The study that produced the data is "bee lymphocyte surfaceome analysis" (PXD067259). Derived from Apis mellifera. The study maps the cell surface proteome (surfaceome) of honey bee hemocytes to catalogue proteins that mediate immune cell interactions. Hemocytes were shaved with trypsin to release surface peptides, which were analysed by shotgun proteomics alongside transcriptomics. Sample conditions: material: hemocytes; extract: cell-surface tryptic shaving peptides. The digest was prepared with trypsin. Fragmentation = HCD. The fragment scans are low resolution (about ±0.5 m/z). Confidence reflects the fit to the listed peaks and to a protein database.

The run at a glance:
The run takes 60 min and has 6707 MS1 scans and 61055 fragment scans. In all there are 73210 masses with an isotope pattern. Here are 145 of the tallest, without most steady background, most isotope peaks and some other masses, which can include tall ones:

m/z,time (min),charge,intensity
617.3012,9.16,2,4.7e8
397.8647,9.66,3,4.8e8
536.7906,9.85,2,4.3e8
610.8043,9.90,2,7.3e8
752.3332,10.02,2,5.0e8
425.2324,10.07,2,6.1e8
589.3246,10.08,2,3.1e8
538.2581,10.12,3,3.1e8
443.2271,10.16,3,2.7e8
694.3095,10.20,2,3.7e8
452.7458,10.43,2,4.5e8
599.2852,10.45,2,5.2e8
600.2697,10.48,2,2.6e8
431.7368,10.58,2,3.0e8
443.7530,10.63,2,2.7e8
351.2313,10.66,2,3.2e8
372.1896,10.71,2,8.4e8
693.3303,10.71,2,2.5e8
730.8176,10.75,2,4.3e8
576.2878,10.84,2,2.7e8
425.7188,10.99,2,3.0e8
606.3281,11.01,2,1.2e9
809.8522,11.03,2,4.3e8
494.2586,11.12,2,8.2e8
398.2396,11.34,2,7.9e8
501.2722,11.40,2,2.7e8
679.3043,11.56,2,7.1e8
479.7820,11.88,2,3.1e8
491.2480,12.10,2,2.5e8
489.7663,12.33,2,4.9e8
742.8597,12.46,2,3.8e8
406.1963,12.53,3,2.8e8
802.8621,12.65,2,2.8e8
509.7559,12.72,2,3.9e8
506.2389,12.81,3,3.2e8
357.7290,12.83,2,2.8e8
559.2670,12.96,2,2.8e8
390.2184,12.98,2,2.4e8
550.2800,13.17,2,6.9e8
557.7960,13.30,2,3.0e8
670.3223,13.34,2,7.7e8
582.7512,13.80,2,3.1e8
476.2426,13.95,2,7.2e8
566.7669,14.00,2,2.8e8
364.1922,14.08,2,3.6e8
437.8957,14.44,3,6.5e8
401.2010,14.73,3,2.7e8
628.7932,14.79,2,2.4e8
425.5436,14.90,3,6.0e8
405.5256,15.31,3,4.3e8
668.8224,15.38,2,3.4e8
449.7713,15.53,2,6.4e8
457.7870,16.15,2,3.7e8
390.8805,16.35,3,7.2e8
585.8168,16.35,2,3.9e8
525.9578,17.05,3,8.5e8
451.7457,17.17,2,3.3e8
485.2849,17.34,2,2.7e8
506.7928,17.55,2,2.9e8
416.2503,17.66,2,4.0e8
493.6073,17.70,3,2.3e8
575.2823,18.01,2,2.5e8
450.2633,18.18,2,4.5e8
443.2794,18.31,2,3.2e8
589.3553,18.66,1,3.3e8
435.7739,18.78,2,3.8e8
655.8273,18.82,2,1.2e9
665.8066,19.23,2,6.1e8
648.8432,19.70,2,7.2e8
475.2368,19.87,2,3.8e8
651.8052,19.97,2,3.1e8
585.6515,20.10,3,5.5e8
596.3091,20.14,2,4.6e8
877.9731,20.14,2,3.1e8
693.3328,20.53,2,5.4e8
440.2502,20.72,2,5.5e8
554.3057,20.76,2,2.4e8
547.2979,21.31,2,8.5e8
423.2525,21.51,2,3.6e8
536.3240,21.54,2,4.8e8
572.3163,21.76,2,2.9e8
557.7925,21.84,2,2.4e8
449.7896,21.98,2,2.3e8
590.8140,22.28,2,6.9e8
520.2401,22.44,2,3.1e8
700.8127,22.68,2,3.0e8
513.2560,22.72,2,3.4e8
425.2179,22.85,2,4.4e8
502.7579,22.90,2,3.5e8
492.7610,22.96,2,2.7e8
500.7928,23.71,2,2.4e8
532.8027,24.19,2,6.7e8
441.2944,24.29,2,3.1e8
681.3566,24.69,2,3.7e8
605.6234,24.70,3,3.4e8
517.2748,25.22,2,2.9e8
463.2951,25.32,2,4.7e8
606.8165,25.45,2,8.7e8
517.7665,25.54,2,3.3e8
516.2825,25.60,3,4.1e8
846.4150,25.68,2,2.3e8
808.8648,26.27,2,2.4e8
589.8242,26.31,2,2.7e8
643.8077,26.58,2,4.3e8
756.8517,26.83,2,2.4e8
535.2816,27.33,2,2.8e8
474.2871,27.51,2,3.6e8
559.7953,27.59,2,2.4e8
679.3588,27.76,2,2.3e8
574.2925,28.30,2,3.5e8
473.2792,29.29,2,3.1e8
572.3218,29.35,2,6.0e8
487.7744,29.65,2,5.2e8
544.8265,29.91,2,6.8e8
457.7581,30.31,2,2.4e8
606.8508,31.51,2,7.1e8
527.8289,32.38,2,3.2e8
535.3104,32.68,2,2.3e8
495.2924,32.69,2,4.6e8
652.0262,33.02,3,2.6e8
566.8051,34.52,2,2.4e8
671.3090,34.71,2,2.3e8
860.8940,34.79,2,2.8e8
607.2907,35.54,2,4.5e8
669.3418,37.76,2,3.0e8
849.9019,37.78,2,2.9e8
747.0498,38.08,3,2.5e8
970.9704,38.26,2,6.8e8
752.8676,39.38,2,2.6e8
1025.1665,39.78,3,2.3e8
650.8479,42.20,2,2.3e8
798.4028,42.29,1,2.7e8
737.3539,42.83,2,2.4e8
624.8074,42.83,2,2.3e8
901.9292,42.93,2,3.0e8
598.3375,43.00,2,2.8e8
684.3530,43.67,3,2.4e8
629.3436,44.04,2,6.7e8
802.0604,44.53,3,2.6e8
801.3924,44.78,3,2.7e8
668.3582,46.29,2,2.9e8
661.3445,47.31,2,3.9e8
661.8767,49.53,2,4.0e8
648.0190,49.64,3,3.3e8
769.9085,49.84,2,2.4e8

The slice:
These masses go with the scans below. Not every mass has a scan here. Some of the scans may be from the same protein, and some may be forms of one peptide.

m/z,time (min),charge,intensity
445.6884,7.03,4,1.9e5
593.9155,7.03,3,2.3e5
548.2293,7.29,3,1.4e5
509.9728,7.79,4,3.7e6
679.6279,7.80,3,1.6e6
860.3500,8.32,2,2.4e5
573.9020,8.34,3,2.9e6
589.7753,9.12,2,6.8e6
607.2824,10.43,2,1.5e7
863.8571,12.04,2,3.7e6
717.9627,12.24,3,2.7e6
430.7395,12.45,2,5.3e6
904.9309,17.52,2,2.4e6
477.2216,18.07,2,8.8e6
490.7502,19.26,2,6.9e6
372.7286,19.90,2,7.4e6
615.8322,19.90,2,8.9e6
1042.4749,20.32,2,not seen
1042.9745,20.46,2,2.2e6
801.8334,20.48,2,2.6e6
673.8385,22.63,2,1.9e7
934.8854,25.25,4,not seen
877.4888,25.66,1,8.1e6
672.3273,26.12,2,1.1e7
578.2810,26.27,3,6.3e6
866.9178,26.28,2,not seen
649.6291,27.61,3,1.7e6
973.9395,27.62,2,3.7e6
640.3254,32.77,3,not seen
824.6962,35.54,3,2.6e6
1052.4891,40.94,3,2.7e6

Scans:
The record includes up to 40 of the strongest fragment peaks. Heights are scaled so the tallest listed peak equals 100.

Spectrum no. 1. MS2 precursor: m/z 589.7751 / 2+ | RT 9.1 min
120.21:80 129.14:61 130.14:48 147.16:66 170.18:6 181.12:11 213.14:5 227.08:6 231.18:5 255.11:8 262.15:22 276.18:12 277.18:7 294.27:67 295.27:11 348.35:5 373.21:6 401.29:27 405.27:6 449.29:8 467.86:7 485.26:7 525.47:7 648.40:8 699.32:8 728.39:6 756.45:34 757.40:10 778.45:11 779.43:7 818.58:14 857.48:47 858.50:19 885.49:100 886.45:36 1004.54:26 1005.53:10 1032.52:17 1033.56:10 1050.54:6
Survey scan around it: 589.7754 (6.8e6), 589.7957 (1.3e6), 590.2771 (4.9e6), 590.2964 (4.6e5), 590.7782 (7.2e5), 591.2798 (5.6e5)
Putative IDs:
1. [+42.0106]-SDRPSNGEFK (firm)
What each peak is:
y1	147.16
y2	294.27
y7	778.45
y8^2+	467.86
y9^2+	525.47
b3	401.29
b6	699.32
b7	756.45
b8	885.49
b9	1032.52
y1-H2O	129.14
y2-H2O	276.18
y3-H2O	405.27
b2-H2O	227.08
a3	373.21
a7	728.39
a9	1004.54
Imm-F	120.21
b7 iso1	757.40
y7 iso1	779.43
b8 iso1	886.45
b9 iso1	1033.56

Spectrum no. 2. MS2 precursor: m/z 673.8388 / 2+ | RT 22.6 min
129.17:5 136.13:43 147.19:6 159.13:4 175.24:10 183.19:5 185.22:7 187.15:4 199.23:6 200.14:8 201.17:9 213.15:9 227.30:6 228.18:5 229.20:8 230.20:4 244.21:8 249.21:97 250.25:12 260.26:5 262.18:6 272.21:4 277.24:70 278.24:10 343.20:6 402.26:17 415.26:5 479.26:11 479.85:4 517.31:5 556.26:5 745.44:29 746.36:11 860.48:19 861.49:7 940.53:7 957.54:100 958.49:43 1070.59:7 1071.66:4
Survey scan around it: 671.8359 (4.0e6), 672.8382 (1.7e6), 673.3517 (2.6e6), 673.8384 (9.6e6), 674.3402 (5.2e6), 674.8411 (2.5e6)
Putative IDs:
1. YLIPDNNDNIR (firm)
What each peak is:
y1	175.24
y3	402.26
y4	517.31
y6	745.44
y7	860.48
y8	957.54
y8^2+	479.26
y9	1070.59
b2	277.24
y8-NH3	940.53
a2	249.21
y6 iso1	746.36
y7 iso1	861.49
y8 iso1	958.49
y9 iso1	1071.66

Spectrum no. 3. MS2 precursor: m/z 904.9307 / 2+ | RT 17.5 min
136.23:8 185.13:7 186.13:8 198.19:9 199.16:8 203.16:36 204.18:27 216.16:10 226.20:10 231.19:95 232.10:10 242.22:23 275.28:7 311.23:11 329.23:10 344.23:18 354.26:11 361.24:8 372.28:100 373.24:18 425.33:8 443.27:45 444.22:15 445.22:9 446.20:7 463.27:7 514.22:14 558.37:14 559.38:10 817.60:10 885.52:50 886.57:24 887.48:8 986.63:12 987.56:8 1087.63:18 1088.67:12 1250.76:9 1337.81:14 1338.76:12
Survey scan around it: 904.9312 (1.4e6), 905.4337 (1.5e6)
Putative IDs:
1. TEIQSYTTPTEDAPAGK (firm)
What each peak is:
y2	204.18
y3	275.28
y4	372.28
y5	443.27
y6	558.37
y9	885.52
y10	986.63
y11	1087.63
y12	1250.76
y13	1337.81
b2	231.19
b3	344.23
b5	559.38
y2-H2O	186.13
y4-H2O	354.26
y5-H2O	425.33
a2	203.16
Imm-Y	136.23
y4 iso1	373.24
y5 iso1	444.22
y9 iso1	886.57
y10 iso1	987.56
y11 iso1	1088.67
y13 iso1	1338.76

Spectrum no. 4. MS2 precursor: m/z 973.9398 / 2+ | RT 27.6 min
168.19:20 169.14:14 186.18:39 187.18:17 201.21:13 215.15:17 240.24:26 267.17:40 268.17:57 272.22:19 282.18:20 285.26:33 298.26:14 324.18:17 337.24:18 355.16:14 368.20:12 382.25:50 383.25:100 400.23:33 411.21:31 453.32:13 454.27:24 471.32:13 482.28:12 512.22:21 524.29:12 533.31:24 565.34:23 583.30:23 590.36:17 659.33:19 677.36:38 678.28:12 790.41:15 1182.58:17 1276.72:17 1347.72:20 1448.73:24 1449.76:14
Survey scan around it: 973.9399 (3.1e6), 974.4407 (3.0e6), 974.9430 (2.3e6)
Putative IDs:
1. QGVDVTANQDEISGHETF (firm)
What each peak is:
y2	267.17
y4	533.31
y5	590.36
y6	677.36
y7	790.41
y11	1276.72
y12	1347.72
y13	1448.73
b2	186.18
b3	285.26
b4	400.23
y6-H2O	659.33
b2-H2O	168.19
b3-NH3	268.17
b4-H2O	382.25
b4-NH3	383.25
b5-NH3	482.28
b6-NH3	583.30
a5	471.32
y6 iso1	678.28
y13 iso1	1449.76

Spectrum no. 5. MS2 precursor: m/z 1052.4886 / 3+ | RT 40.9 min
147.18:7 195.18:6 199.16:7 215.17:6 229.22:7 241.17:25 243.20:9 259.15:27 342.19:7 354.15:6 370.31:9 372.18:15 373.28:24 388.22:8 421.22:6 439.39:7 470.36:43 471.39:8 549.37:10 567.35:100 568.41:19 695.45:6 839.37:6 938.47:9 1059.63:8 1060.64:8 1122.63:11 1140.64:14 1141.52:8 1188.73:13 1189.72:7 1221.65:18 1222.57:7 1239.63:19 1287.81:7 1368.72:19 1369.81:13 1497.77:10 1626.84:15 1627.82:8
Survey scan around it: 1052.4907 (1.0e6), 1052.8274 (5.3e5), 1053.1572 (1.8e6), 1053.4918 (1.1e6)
Putative IDs:
1. [+42.0106]-SELNTDHVDSVEEELEVESNYKPPPEK (firm)
What each peak is:
y1	147.18
y3	373.28
y4	470.36
y5	567.35
y6	695.45
y9	1059.63
y10	1188.73
y11	1287.81
b2	259.15
b3	372.18
b7	839.37
b8	938.47
b11	1239.63
b12	1368.72
b13	1497.77
b14	1626.84
y5-H2O	549.37
b2-H2O	241.17
b3-H2O	354.15
b10-H2O	1122.63
b11-H2O	1221.65
b10 or b20-H2O^2+	1140.64
y4 iso1	471.39
y5 iso1	568.41
y10 iso1	1189.72
b12 iso1	1369.81
b14 iso1	1627.82

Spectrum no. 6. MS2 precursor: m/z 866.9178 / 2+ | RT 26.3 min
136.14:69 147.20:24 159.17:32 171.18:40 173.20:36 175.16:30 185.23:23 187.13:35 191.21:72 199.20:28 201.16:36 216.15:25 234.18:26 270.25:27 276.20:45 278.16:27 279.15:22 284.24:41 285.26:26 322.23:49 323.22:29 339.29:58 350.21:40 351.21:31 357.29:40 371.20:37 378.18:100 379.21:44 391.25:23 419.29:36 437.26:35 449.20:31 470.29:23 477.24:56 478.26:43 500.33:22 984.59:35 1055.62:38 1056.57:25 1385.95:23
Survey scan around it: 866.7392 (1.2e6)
Putative IDs:
1. YWSLEAGGGIQASEHK (good)
What each peak is:
y1	147.20
y2	284.24
y4	500.33
b2	350.21
b3	437.26
b3-H2O	419.29
a2	322.23
Imm-W	159.17

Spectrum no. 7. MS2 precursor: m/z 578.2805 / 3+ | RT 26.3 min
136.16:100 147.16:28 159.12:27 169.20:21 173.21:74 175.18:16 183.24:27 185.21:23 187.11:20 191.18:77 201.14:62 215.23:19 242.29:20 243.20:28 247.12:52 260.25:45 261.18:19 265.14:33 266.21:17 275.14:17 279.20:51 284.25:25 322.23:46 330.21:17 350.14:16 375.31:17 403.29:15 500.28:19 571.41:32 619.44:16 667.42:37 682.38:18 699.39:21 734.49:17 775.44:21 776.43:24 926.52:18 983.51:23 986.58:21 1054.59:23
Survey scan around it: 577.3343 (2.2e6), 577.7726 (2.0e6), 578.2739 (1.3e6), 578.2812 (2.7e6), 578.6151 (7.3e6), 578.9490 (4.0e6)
Same neutral mass as scan 6, at another charge and at about the same time. The peaks in common include that scan's b2, y1, y2 and y4.
Putative IDs:
1. YWSLEAGGGIQASEHK (firm)
What each peak is:
y1	147.16
y2	284.25
y4	500.28
y5	571.41
y6	699.39
y9	926.52
y10	983.51
y11	1054.59
b2	350.14
y6-NH3	682.38
y15-H2O^2+	776.43
a2	322.23
Imm-Y	136.16
Imm-W	159.12

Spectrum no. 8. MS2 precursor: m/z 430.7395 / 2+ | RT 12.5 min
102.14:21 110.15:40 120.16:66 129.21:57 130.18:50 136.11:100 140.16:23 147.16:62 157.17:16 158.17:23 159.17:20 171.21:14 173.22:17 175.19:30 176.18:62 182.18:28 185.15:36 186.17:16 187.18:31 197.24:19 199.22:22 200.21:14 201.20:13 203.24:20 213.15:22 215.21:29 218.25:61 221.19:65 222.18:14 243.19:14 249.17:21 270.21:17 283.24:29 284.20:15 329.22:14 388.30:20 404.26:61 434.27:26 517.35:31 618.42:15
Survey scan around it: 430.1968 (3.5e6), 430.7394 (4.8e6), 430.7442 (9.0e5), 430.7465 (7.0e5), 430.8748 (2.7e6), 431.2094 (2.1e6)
Putative IDs:
1. ETLLGEAK (good)
What each peak is:
y1	147.16
y2	218.25
y4	404.26
y5	517.35
y1-H2O	129.21
y3-H2O	329.22
b2-H2O	213.15
a1	102.14
a2	203.24

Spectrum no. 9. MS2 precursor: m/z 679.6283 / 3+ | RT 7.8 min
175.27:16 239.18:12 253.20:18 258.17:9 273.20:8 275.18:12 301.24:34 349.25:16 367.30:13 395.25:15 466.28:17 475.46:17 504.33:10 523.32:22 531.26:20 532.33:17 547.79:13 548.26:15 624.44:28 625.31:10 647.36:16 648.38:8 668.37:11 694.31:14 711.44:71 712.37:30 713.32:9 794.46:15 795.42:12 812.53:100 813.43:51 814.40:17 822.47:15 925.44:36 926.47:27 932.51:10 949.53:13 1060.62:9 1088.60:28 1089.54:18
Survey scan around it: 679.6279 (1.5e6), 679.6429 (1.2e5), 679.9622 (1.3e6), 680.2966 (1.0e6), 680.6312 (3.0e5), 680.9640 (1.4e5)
Putative IDs:
1. VGTHHDYDYHTSTSSSSR (firm)
What each peak is:
y3	349.25
y5	523.32
y6	624.44
y7	711.44
y8	812.53
y9	949.53
y9^2+	475.46
b3	258.17
b4	395.25
b6	647.36
b8	925.44
b9	1088.60
y8-H2O	794.46
y10-H2O^2+	547.79
a4	367.30
a5	504.33
y1 or y3^2+	175.27
y9-H2O^2+ or b12-H2O^3+	466.28
y6 iso1	625.31
b6 iso1	648.38
y7 iso1	712.37
y8 iso1	813.43
b8 iso1	926.47
b9 iso1	1089.54

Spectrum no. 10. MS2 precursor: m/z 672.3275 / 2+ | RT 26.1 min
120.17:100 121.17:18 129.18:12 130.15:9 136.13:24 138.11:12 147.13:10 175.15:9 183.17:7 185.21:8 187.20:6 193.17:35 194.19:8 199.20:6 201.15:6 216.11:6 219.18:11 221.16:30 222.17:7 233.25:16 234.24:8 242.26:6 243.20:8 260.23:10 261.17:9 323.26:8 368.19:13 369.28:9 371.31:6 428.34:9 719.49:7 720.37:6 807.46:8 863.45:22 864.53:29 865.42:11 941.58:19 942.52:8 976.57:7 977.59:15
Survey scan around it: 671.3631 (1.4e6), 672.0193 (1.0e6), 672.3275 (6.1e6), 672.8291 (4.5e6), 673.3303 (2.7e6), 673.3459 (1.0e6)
Putative IDs:
1. GYFLGSSQDELK (firm)
What each peak is:
y1	147.13
y2	260.23
y6	719.49
y8	863.45
y9	976.57
b2	221.16
b3	368.19
y1-H2O	129.18
y2-H2O	242.26
y2-NH3	243.20
y3-H2O	371.31
a2	193.17
Imm-F	120.17
Imm-Y	136.13

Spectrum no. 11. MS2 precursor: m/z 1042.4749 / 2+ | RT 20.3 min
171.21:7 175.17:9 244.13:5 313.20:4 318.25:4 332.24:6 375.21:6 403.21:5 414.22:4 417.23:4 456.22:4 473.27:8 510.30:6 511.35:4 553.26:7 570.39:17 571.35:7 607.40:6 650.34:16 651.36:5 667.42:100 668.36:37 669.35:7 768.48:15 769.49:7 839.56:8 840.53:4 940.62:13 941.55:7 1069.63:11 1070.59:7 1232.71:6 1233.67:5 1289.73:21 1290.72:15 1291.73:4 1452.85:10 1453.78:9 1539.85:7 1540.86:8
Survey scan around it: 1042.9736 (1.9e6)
Putative IDs:
1. VAMDQSYGYETATPPPSNR (firm)
What each peak is:
y1	175.17
y4	473.27
y5	570.39
y6	667.42
y7	768.48
y8	839.56
y9	940.62
y10	1069.63
y11	1232.71
y12	1289.73
y13	1452.85
y14	1539.85
b2	171.21
b4	417.23
y4-NH3	456.22
y6-NH3	650.34
y5 iso1	571.35
y6-NH3 iso1	651.36
y6 iso1	668.36
y7 iso1	769.49
y8 iso1	840.53
y9 iso1	941.55
y10 iso1	1070.59
y11 iso1	1233.67
y12 iso1	1290.72
y13 iso1	1453.78
y14 iso1	1540.86

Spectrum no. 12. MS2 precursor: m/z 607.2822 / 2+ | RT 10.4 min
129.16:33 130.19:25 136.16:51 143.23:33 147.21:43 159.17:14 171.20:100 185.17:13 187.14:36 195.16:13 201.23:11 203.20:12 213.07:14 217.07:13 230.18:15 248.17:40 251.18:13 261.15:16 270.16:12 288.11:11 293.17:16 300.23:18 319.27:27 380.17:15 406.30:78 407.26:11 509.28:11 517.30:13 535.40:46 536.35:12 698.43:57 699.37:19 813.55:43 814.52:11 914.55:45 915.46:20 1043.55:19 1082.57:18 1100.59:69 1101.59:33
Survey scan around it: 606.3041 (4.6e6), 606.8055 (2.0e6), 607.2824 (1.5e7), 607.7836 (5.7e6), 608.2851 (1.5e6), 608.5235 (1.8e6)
Putative IDs:
1. LGETDYESATK (firm)
What each peak is:
y1	147.21
y2	248.17
y3	319.27
y4	406.30
y5	535.40
y6	698.43
y7	813.55
y8	914.55
y9	1043.55
y10	1100.59
b2	171.20
b3	300.23
y1-H2O	129.16
y2-H2O	230.18
y5-H2O	517.30
y10-H2O	1082.57
a2	143.23
Imm-Y	136.16
y4 iso1	407.26
y5 iso1	536.35
y6 iso1	699.37
y7 iso1	814.52
y8 iso1	915.46
y10 iso1	1101.59

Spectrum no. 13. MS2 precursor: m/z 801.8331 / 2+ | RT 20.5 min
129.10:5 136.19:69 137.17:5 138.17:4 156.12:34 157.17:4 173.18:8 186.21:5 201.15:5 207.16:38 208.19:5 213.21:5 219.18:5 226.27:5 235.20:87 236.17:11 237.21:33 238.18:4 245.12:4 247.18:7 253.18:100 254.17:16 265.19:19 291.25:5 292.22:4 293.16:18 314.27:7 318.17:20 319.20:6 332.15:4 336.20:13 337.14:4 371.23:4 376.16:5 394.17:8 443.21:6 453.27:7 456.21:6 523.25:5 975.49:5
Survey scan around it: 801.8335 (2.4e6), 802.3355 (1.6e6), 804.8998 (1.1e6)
Putative IDs:
1. YATYEYEDDTVPH (firm)
What each peak is:
y1	156.12
y2	253.18
y4	453.27
y8	975.49
b3	336.20
b3-H2O	318.17
a2	207.16
b2 or y2-H2O	235.20

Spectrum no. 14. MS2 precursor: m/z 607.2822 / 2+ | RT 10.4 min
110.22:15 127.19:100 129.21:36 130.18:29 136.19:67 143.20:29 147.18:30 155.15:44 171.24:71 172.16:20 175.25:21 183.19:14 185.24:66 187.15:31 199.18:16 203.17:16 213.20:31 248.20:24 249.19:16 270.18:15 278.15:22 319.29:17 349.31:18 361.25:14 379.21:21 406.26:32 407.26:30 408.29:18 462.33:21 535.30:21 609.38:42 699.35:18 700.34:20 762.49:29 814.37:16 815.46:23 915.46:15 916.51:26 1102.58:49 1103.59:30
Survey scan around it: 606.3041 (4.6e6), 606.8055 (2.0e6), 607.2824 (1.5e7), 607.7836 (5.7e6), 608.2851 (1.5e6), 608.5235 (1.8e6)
The same precursor as scan 12 and at about the same time. Shared peaks include that scan's b2, y1, y2, y3, y4 and y5.
Putative IDs:
1. LGETDYESATK (firm)
What each peak is:
y1	147.18
y2	248.20
y3	319.29
y4	406.26
y5	535.30
b2	171.24
y1-H2O	129.21
a2	143.20
Imm-Y	136.19

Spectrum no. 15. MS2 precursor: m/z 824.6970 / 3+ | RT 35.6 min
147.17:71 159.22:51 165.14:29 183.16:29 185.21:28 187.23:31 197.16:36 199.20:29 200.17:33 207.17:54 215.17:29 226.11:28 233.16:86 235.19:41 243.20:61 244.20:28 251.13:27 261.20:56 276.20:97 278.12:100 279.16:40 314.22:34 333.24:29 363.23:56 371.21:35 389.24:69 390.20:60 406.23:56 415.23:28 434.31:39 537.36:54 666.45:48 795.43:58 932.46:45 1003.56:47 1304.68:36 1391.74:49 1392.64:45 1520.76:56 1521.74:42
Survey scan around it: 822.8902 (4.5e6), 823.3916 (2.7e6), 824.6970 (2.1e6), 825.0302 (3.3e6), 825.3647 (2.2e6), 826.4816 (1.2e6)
Putative IDs:
1. YNQASFQIESGEDAHEEFGWK (firm)
What each peak is:
y1	147.17
y2	333.24
y4	537.36
y5	666.45
y6	795.43
y7	932.46
y8	1003.56
y11	1304.68
y12	1391.74
y13	1520.76
b2	278.12
b3	406.23
b2-NH3	261.20
b3-NH3	389.24
Imm-W	159.22
y12 iso1	1392.64
y13 iso1	1521.74

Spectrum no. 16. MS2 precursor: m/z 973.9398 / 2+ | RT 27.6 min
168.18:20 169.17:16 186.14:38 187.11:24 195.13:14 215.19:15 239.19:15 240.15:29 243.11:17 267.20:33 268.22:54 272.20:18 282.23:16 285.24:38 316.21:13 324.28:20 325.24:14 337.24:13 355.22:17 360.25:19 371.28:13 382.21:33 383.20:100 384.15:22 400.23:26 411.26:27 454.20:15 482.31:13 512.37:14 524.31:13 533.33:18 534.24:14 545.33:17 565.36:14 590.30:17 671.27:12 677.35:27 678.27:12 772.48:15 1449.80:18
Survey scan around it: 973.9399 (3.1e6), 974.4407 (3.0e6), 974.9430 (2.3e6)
Same precursor as scan 4 and at about the same time. Shared peaks include that scan's b2, b3, b4, y2, y4, y5 and y6.
Putative IDs:
1. QGVDVTANQDEISGHETF (good)
What each peak is:
y2	267.20
y4	533.33
y5	590.30
y6	677.35
b2	186.14
b3	285.24
b4	400.23
b7	671.27
y7-H2O	772.48
b2-H2O	168.18
b3-NH3	268.22
b4-H2O	382.21
b4-NH3	383.20
b5-NH3	482.31
b4-NH3 iso1	384.15
y6 iso1	678.27

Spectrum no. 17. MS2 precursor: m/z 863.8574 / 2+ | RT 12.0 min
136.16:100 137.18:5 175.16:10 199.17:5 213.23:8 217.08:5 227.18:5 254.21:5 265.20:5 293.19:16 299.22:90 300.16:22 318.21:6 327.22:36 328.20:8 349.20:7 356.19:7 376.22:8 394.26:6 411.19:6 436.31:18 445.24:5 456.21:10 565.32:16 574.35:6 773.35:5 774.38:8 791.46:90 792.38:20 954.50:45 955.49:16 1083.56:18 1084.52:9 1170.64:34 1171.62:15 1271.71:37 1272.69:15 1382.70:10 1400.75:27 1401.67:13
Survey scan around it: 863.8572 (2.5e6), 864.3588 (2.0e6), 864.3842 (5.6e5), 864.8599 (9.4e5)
Putative IDs:
1. YYETSEYPEESSSR (firm)
What each peak is:
y1	175.16
y3	349.20
y4	436.31
y5	565.32
y7	791.46
y8	954.50
y9	1083.56
y10	1170.64
y11	1271.71
y12	1400.75
b2	327.22
b3	456.21
y7-NH3	774.38
y12-H2O	1382.70
a2	299.22
y7 iso1	792.38
y8 iso1	955.49
y9 iso1	1084.52
y10 iso1	1171.62
y11 iso1	1272.69
y12 iso1	1401.67

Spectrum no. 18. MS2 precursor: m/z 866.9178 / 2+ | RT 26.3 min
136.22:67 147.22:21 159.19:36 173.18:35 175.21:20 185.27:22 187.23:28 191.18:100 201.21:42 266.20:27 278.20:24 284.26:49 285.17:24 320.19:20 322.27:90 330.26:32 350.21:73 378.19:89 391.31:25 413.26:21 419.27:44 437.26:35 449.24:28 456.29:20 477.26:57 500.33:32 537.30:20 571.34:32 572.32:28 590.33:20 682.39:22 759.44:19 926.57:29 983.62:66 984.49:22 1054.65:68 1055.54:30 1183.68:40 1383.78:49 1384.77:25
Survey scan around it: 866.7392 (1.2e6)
Same precursor as scan 6 and at about the same time. Shared peaks include scan 6's b2, b3, y1, y2 and y4.
Putative IDs:
1. YWSLEAGGGIQASEHK (firm)
What each peak is:
y1	147.22
y2	284.26
y3	413.26
y4	500.33
y5	571.34
y9	926.57
y10	983.62
y11	1054.65
y12	1183.68
y14	1383.78
b2	350.21
b3	437.26
y2-H2O	266.20
y6-NH3	682.39
b3-H2O	419.27
a2	322.27
Imm-W	159.19
y10 iso1	984.49
y11 iso1	1055.54
y14 iso1	1384.77

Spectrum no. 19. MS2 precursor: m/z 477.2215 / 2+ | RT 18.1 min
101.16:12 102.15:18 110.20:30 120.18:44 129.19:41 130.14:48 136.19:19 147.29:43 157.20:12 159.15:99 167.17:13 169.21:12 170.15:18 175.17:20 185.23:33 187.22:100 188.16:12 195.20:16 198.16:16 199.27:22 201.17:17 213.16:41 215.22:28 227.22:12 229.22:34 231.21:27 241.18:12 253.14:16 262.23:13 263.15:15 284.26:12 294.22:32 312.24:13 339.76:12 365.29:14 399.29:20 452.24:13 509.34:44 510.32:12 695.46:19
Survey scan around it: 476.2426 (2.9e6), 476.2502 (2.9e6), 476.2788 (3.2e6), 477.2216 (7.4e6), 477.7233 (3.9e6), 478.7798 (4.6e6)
Putative IDs:
1. EEWGSAFK (firm)
What each peak is:
y1	147.29
y2	294.22
y3	365.29
y4	452.24
y5	509.34
y6	695.46
y1-H2O	129.19
b2-H2O	241.18
a1	102.15
a2	231.21
Imm-F	120.18
Imm-W	159.15
y5 iso1	510.32

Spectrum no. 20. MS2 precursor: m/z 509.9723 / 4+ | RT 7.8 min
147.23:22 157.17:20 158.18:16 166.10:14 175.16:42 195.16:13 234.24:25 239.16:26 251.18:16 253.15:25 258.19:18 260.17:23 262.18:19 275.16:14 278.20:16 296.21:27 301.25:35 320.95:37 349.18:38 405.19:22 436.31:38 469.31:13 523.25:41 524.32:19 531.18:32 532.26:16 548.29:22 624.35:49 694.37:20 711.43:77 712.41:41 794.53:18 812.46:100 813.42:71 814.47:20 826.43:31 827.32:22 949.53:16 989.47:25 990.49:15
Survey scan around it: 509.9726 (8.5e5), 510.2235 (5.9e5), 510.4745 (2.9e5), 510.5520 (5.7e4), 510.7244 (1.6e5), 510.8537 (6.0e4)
Same neutral mass as scan 9, in a different charge state and at about the same time. The peaks in common include that scan's b3, y3, y5, y6, y7, y8 and y9.
Putative IDs:
1. VGTHHDYDYHTSTSSSSR (firm)
What each peak is:
y1	175.16
y2	262.18
y3	349.18
y4	436.31
y5	523.25
y6	624.35
y7	711.43
y8	812.46
y9	949.53
b2	157.17
b3	258.19
y7-NH3	694.37
y5 iso1	524.32
y7 iso1	712.41

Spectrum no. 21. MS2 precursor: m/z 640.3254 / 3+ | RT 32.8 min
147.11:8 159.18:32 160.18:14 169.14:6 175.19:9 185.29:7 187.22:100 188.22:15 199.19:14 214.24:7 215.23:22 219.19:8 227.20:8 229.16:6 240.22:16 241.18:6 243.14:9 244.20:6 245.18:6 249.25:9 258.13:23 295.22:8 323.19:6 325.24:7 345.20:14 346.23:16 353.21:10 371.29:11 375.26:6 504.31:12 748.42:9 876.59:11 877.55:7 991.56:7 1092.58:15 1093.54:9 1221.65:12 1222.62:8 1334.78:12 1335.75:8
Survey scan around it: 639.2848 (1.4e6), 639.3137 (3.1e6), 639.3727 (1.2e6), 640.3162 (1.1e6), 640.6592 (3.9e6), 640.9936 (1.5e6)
Putative IDs:
1. TIEQILETDKEDESLR (firm)
What each peak is:
y1	175.19
y3	375.26
y4	504.31
y6	748.42
y7	876.59
y8	991.56
y9	1092.58
y10	1221.65
y11	1334.78
b2	215.23
a2	187.22
y7 iso1	877.55
y9 iso1	1093.54
y10 iso1	1222.62
y11 iso1	1335.75

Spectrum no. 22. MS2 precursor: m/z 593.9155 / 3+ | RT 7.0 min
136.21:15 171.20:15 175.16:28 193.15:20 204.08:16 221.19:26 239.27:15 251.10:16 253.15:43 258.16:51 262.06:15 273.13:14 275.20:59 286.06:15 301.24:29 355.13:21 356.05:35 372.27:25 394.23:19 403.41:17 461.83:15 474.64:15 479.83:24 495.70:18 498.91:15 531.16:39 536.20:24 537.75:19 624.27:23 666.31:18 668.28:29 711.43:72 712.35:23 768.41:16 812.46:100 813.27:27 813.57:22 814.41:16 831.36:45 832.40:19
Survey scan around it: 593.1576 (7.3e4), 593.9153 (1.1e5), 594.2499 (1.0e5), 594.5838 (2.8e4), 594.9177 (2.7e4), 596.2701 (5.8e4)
Relative to scan 20, this peptide measures about 257.14 Da lighter. The peaks in common include scan 20's y1, y6, y7 and y8.
Putative IDs:
1. HHDYDYHTSTSSSSR (firm)
What each peak is:
y1	175.16
y6	624.27
y7	711.43
y7^2+	356.05
y8	812.46
b2	275.20
b5	668.28
b6	831.36
y2 or y5^2+	262.06
b14^3+ or b4-NH3	536.20
Imm-Y	136.21
y7 iso1	712.35
y8 iso1	813.27
b6 iso1	832.40

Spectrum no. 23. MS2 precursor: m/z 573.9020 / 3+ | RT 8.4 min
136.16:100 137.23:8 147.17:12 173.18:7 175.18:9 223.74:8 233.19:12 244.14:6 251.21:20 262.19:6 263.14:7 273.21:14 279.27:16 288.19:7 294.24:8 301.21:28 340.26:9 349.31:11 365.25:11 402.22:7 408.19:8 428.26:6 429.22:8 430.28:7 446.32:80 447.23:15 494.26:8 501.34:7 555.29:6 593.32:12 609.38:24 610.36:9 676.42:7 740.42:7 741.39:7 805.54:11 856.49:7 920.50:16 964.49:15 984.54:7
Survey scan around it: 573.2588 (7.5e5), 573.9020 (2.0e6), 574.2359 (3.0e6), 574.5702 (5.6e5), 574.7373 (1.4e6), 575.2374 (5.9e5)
Putative IDs:
1. HYTSTSGDDM[+15.9949]YPSSR (firm)
What each peak is:
y1	175.18
y2	262.19
y3	349.31
y4	446.32
y4^2+	223.74
y5	609.38
b2	301.21
b3	402.22
b9	964.49
y2-H2O	244.14
y4-H2O	428.26
y4-NH3	429.22
a2	273.21
Imm-Y	136.16
y4 iso1	447.23
y5 iso1	610.36

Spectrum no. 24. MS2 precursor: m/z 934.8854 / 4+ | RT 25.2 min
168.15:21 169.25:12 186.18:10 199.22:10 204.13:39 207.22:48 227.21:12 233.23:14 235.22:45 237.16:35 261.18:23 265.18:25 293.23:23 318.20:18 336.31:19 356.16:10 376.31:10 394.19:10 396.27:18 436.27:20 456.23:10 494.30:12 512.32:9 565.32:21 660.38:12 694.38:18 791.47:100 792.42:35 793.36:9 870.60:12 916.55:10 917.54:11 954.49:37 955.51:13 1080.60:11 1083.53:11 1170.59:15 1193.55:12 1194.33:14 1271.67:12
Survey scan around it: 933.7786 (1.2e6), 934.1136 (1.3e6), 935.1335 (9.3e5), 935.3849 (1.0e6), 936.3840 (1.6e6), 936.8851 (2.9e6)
Putative IDs:
1. YATYEYEDDTVPHSSHNYYETSEYPEESSSR selected as M+1 (good)
What each peak is:
y4	436.27
y5	565.32
y6	694.38
y7	791.47
y8	954.49
y9	1083.53
y10	1170.59
y11	1271.67
y16^3+	660.38
y20^2+	1193.55
b2	235.22
b3	336.31
b3-H2O	318.20
a2	207.22
y7^2+ or b6^2+	396.27
y7 iso1	792.42
y8 iso1	955.51

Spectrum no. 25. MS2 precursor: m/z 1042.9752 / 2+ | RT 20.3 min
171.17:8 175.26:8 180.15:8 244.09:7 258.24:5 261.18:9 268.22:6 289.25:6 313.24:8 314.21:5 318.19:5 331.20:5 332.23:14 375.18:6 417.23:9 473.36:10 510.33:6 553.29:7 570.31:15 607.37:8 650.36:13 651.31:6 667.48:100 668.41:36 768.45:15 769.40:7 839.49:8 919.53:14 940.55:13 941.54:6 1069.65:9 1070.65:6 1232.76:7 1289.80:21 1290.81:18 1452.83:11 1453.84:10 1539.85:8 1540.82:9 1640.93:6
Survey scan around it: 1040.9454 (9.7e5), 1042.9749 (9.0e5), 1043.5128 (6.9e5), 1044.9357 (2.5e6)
Putative IDs:
1. VAMDQSYGYETATPPPSNR selected as M+1 (firm)
What each peak is:
y1	175.26
y2	289.25
y4	473.36
y5	570.31
y6	667.48
y7	768.45
y8	839.49
y9	940.55
y10	1069.65
y11	1232.76
y12	1289.80
y13	1452.83
y14	1539.85
b2	171.17
b4	417.23
y5-NH3	553.29
y6-NH3	650.36
y6-NH3 iso1	651.31
y6 iso1	668.41
y7 iso1	769.40
y9 iso1	941.54
y10 iso1	1070.65
y12 iso1	1290.81
y13 iso1	1453.84
y14 iso1	1540.82

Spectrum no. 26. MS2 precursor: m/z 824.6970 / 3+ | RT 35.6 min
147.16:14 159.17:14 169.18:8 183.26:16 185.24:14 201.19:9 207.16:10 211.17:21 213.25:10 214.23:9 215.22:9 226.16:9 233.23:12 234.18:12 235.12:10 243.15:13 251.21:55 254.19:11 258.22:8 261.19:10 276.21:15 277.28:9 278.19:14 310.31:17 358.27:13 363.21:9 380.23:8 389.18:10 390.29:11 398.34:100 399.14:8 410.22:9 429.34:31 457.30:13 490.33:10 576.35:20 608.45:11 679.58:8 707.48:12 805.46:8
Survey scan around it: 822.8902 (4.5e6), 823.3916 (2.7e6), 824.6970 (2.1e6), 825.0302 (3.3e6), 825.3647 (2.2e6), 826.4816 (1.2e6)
Putative IDs:
1. YNQASFQIESGEDAHEEFGWK (tentative)
What each peak is:
y1	147.16
y3	390.29
y6^2+	398.34
b2	278.19
b2-NH3	261.19
b3-NH3	389.18
Imm-W	159.17

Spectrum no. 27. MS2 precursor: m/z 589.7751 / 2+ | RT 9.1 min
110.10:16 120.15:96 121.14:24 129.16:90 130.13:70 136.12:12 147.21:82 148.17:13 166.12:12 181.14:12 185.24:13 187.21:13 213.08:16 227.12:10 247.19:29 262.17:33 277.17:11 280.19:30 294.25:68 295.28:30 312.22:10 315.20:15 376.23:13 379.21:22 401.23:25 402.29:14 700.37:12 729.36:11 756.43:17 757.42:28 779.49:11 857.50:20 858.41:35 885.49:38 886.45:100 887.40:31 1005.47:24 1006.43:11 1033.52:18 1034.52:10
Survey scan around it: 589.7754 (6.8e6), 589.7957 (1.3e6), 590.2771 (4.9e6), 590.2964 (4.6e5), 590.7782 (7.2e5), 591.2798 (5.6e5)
The same precursor as scan 1 and at about the same time. Recurring here: that scan's b3, b7, b8, y1 and y2.
Putative IDs:
1. [+42.0106]-SDRPSNGEFK (firm)
What each peak is:
y1	147.21
y2	294.25
b3	401.23
b7	756.43
b8	885.49
y1-H2O	129.16
y2-NH3	277.17
b2-H2O	227.12
Imm-F	120.15

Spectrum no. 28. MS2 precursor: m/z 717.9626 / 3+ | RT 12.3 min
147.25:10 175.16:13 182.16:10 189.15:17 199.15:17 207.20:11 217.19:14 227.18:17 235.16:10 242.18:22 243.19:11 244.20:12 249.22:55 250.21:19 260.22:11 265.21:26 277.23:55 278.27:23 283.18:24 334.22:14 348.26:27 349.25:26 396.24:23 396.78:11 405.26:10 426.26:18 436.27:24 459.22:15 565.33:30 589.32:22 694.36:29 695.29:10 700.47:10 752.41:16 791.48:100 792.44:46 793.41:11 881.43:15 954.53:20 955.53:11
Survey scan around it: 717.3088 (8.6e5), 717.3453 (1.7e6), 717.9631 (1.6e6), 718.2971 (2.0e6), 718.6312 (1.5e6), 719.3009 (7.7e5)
Relative to scan 17, the neutral mass is about 425.17 Da heavier. Recurring here: scan 17's y3, y4, y5, y7 and y8. Shifted by that mass: that scan's b2 to 752.41 (b6 here), b3 to 881.43 (b7 here).
Putative IDs:
1. SSHNYYETSEYPEESSSR (firm)
What each peak is:
y3	349.25
y4	436.27
y5	565.33
y5^2+	283.18
y6	694.36
y7	791.48
y7^2+	396.24
y8	954.53
b4	426.26
b5	589.32
b6	752.41
b7	881.43
y2-H2O	244.20
a2	147.25
y1 or b2	175.16
y6 iso1	695.29
y7 iso1	792.44
y8 iso1	955.53

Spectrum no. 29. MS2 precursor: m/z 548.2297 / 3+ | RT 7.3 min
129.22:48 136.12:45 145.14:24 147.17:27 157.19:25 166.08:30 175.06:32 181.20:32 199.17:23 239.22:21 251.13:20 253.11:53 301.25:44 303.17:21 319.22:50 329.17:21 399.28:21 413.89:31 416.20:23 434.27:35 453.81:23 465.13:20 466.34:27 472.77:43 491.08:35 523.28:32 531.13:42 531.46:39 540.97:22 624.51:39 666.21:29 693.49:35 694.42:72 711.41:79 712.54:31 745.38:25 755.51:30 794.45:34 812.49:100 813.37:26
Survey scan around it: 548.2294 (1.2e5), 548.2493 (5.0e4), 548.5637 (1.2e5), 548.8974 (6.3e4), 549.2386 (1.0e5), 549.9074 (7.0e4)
Against scan 22, this peptide measures about 137.06 Da lighter. Shared peaks include scan 22's y1, y6, y7 and y8. Moved by the same mass: that scan's b5 to 531.13 (b4 here), b6 to 694.42 (b5 here).
Putative IDs:
1. HDYDYHTSTSSSSR (firm)
What each peak is:
y1	175.06
y5	523.28
y6	624.51
y7	711.41
y8	812.49
b2	253.11
b3	416.20
b4	531.13
b5	694.42
y1-H2O	157.19
Imm-Y	136.12
y7 iso1	712.54

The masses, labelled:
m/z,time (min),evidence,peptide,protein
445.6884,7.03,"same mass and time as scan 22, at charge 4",HHDYDYHTSTSSSSR,"KH domain-containing, RNA-binding, signal transduction-associated protein 2 isoform X1 (A0A7M7R558)"
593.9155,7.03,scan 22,HHDYDYHTSTSSSSR,"KH domain-containing, RNA-binding, signal transduction-associated protein 2 isoform X1 (A0A7M7R558)"
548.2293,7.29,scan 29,HDYDYHTSTSSSSR,"KH domain-containing, RNA-binding, signal transduction-associated protein 2 isoform X1 (A0A7M7R558)"
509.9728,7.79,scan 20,VGTHHDYDYHTSTSSSSR,"KH domain-containing, RNA-binding, signal transduction-associated protein 2 isoform X1 (A0A7M7R558)"
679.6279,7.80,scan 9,VGTHHDYDYHTSTSSSSR,"KH domain-containing, RNA-binding, signal transduction-associated protein 2 isoform X1 (A0A7M7R558)"
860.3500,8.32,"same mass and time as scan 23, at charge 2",HYTSTSGDDM[+15.9949]YPSSR,"KH domain-containing, RNA-binding, signal transduction-associated protein 2 isoform X1 (A0A7M7R558)"
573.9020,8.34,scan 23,HYTSTSGDDM[+15.9949]YPSSR,"KH domain-containing, RNA-binding, signal transduction-associated protein 2 isoform X1 (A0A7M7R558)"
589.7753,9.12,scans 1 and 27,[+42.0106]-SDRPSNGEFK,"KH domain-containing, RNA-binding, signal transduction-associated protein 2 isoform X1 (A0A7M7R558)"
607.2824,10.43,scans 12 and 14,LGETDYESATK,Protein singed (A0A7M7IGN5)
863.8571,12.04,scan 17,YYETSEYPEESSSR,"KH domain-containing, RNA-binding, signal transduction-associated protein 2 isoform X1 (A0A7M7R558)"
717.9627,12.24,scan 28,SSHNYYETSEYPEESSSR,"KH domain-containing, RNA-binding, signal transduction-associated protein 2 isoform X1 (A0A7M7R558)"
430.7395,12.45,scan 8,ETLLGEAK,Rho GDP-dissociation inhibitor 3 (A0A7M7MP93)
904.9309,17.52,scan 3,TEIQSYTTPTEDAPAGK,Rho GDP-dissociation inhibitor 3 (A0A7M7MP93)
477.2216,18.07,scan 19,EEWGSAFK,Transmembrane 9 superfamily member (A0A7M7RAW8)
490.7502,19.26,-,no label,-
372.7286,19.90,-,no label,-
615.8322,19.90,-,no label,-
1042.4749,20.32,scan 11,VAMDQSYGYETATPPPSNR,"KH domain-containing, RNA-binding, signal transduction-associated protein 2 isoform X1 (A0A7M7R558)"
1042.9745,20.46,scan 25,VAMDQSYGYETATPPPSNR selected as M+1,"KH domain-containing, RNA-binding, signal transduction-associated protein 2 isoform X1 (A0A7M7R558)"
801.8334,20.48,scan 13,YATYEYEDDTVPH,"KH domain-containing, RNA-binding, signal transduction-associated protein 2 isoform X1 (A0A7M7R558)"
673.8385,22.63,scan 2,YLIPDNNDNIR,"KH domain-containing, RNA-binding, signal transduction-associated protein 2 isoform X1 (A0A7M7R558)"
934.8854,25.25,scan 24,YATYEYEDDTVPHSSHNYYETSEYPEESSSR selected as M+1,"KH domain-containing, RNA-binding, signal transduction-associated protein 2 isoform X1 (A0A7M7R558)"
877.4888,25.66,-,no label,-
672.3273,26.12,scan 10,GYFLGSSQDELK,Protein singed (A0A7M7IGN5)
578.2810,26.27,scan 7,YWSLEAGGGIQASEHK,Protein singed (A0A7M7IGN5)
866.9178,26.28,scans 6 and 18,YWSLEAGGGIQASEHK,Protein singed (A0A7M7IGN5)
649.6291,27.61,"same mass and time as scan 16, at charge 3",QGVDVTANQDEISGHETF,Protein singed (A0A7M7IGN5)
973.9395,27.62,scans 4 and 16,QGVDVTANQDEISGHETF,Protein singed (A0A7M7IGN5)
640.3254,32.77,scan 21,TIEQILETDKEDESLR,Rho GDP-dissociation inhibitor 3 (A0A7M7MP93)
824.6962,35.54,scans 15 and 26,YNQASFQIESGEDAHEEFGWK,Transmembrane 9 superfamily member (A0A7M7RAW8)
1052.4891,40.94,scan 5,[+42.0106]-SELNTDHVDSVEEELEVESNYKPPPEK,Rho GDP-dissociation inhibitor 3 (A0A7M7MP93)

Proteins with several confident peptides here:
- Scans 1, 2, 9, 11, 13, 17, 20, 22, 23, 24, 25, 27, 28 and 29: 11 peptides of KH domain-containing, RNA-binding, signal transduction-associated protein 2 isoform X1 (408710, A0A7M7R558). These scans cover residues 2-11, 194-204, 284-320 and 325-370 of its 397 residues.
- Scans 3, 5, 8 and 21: 4 peptides of Rho GDP-dissociation inhibitor 3 (LOC409741, A0A7M7MP93). These scans cover residues 833-875, 879-886 and 982-998 of its 1033 residues.
- Scans 4, 6, 7, 10, 12, 14, 16 and 18: 4 peptides of Protein singed (412722, A0A7M7IGN5). These scans cover residues 114-125, 296-313, 333-348 and 508-518 of its 521 residues.
- Scans 15 and 19: 2 peptides of Transmembrane 9 superfamily member (552455, A0A7M7RAW8). These scans cover residues 210-217 and 328-348 of its 662 residues. Scan 26 may belong here too.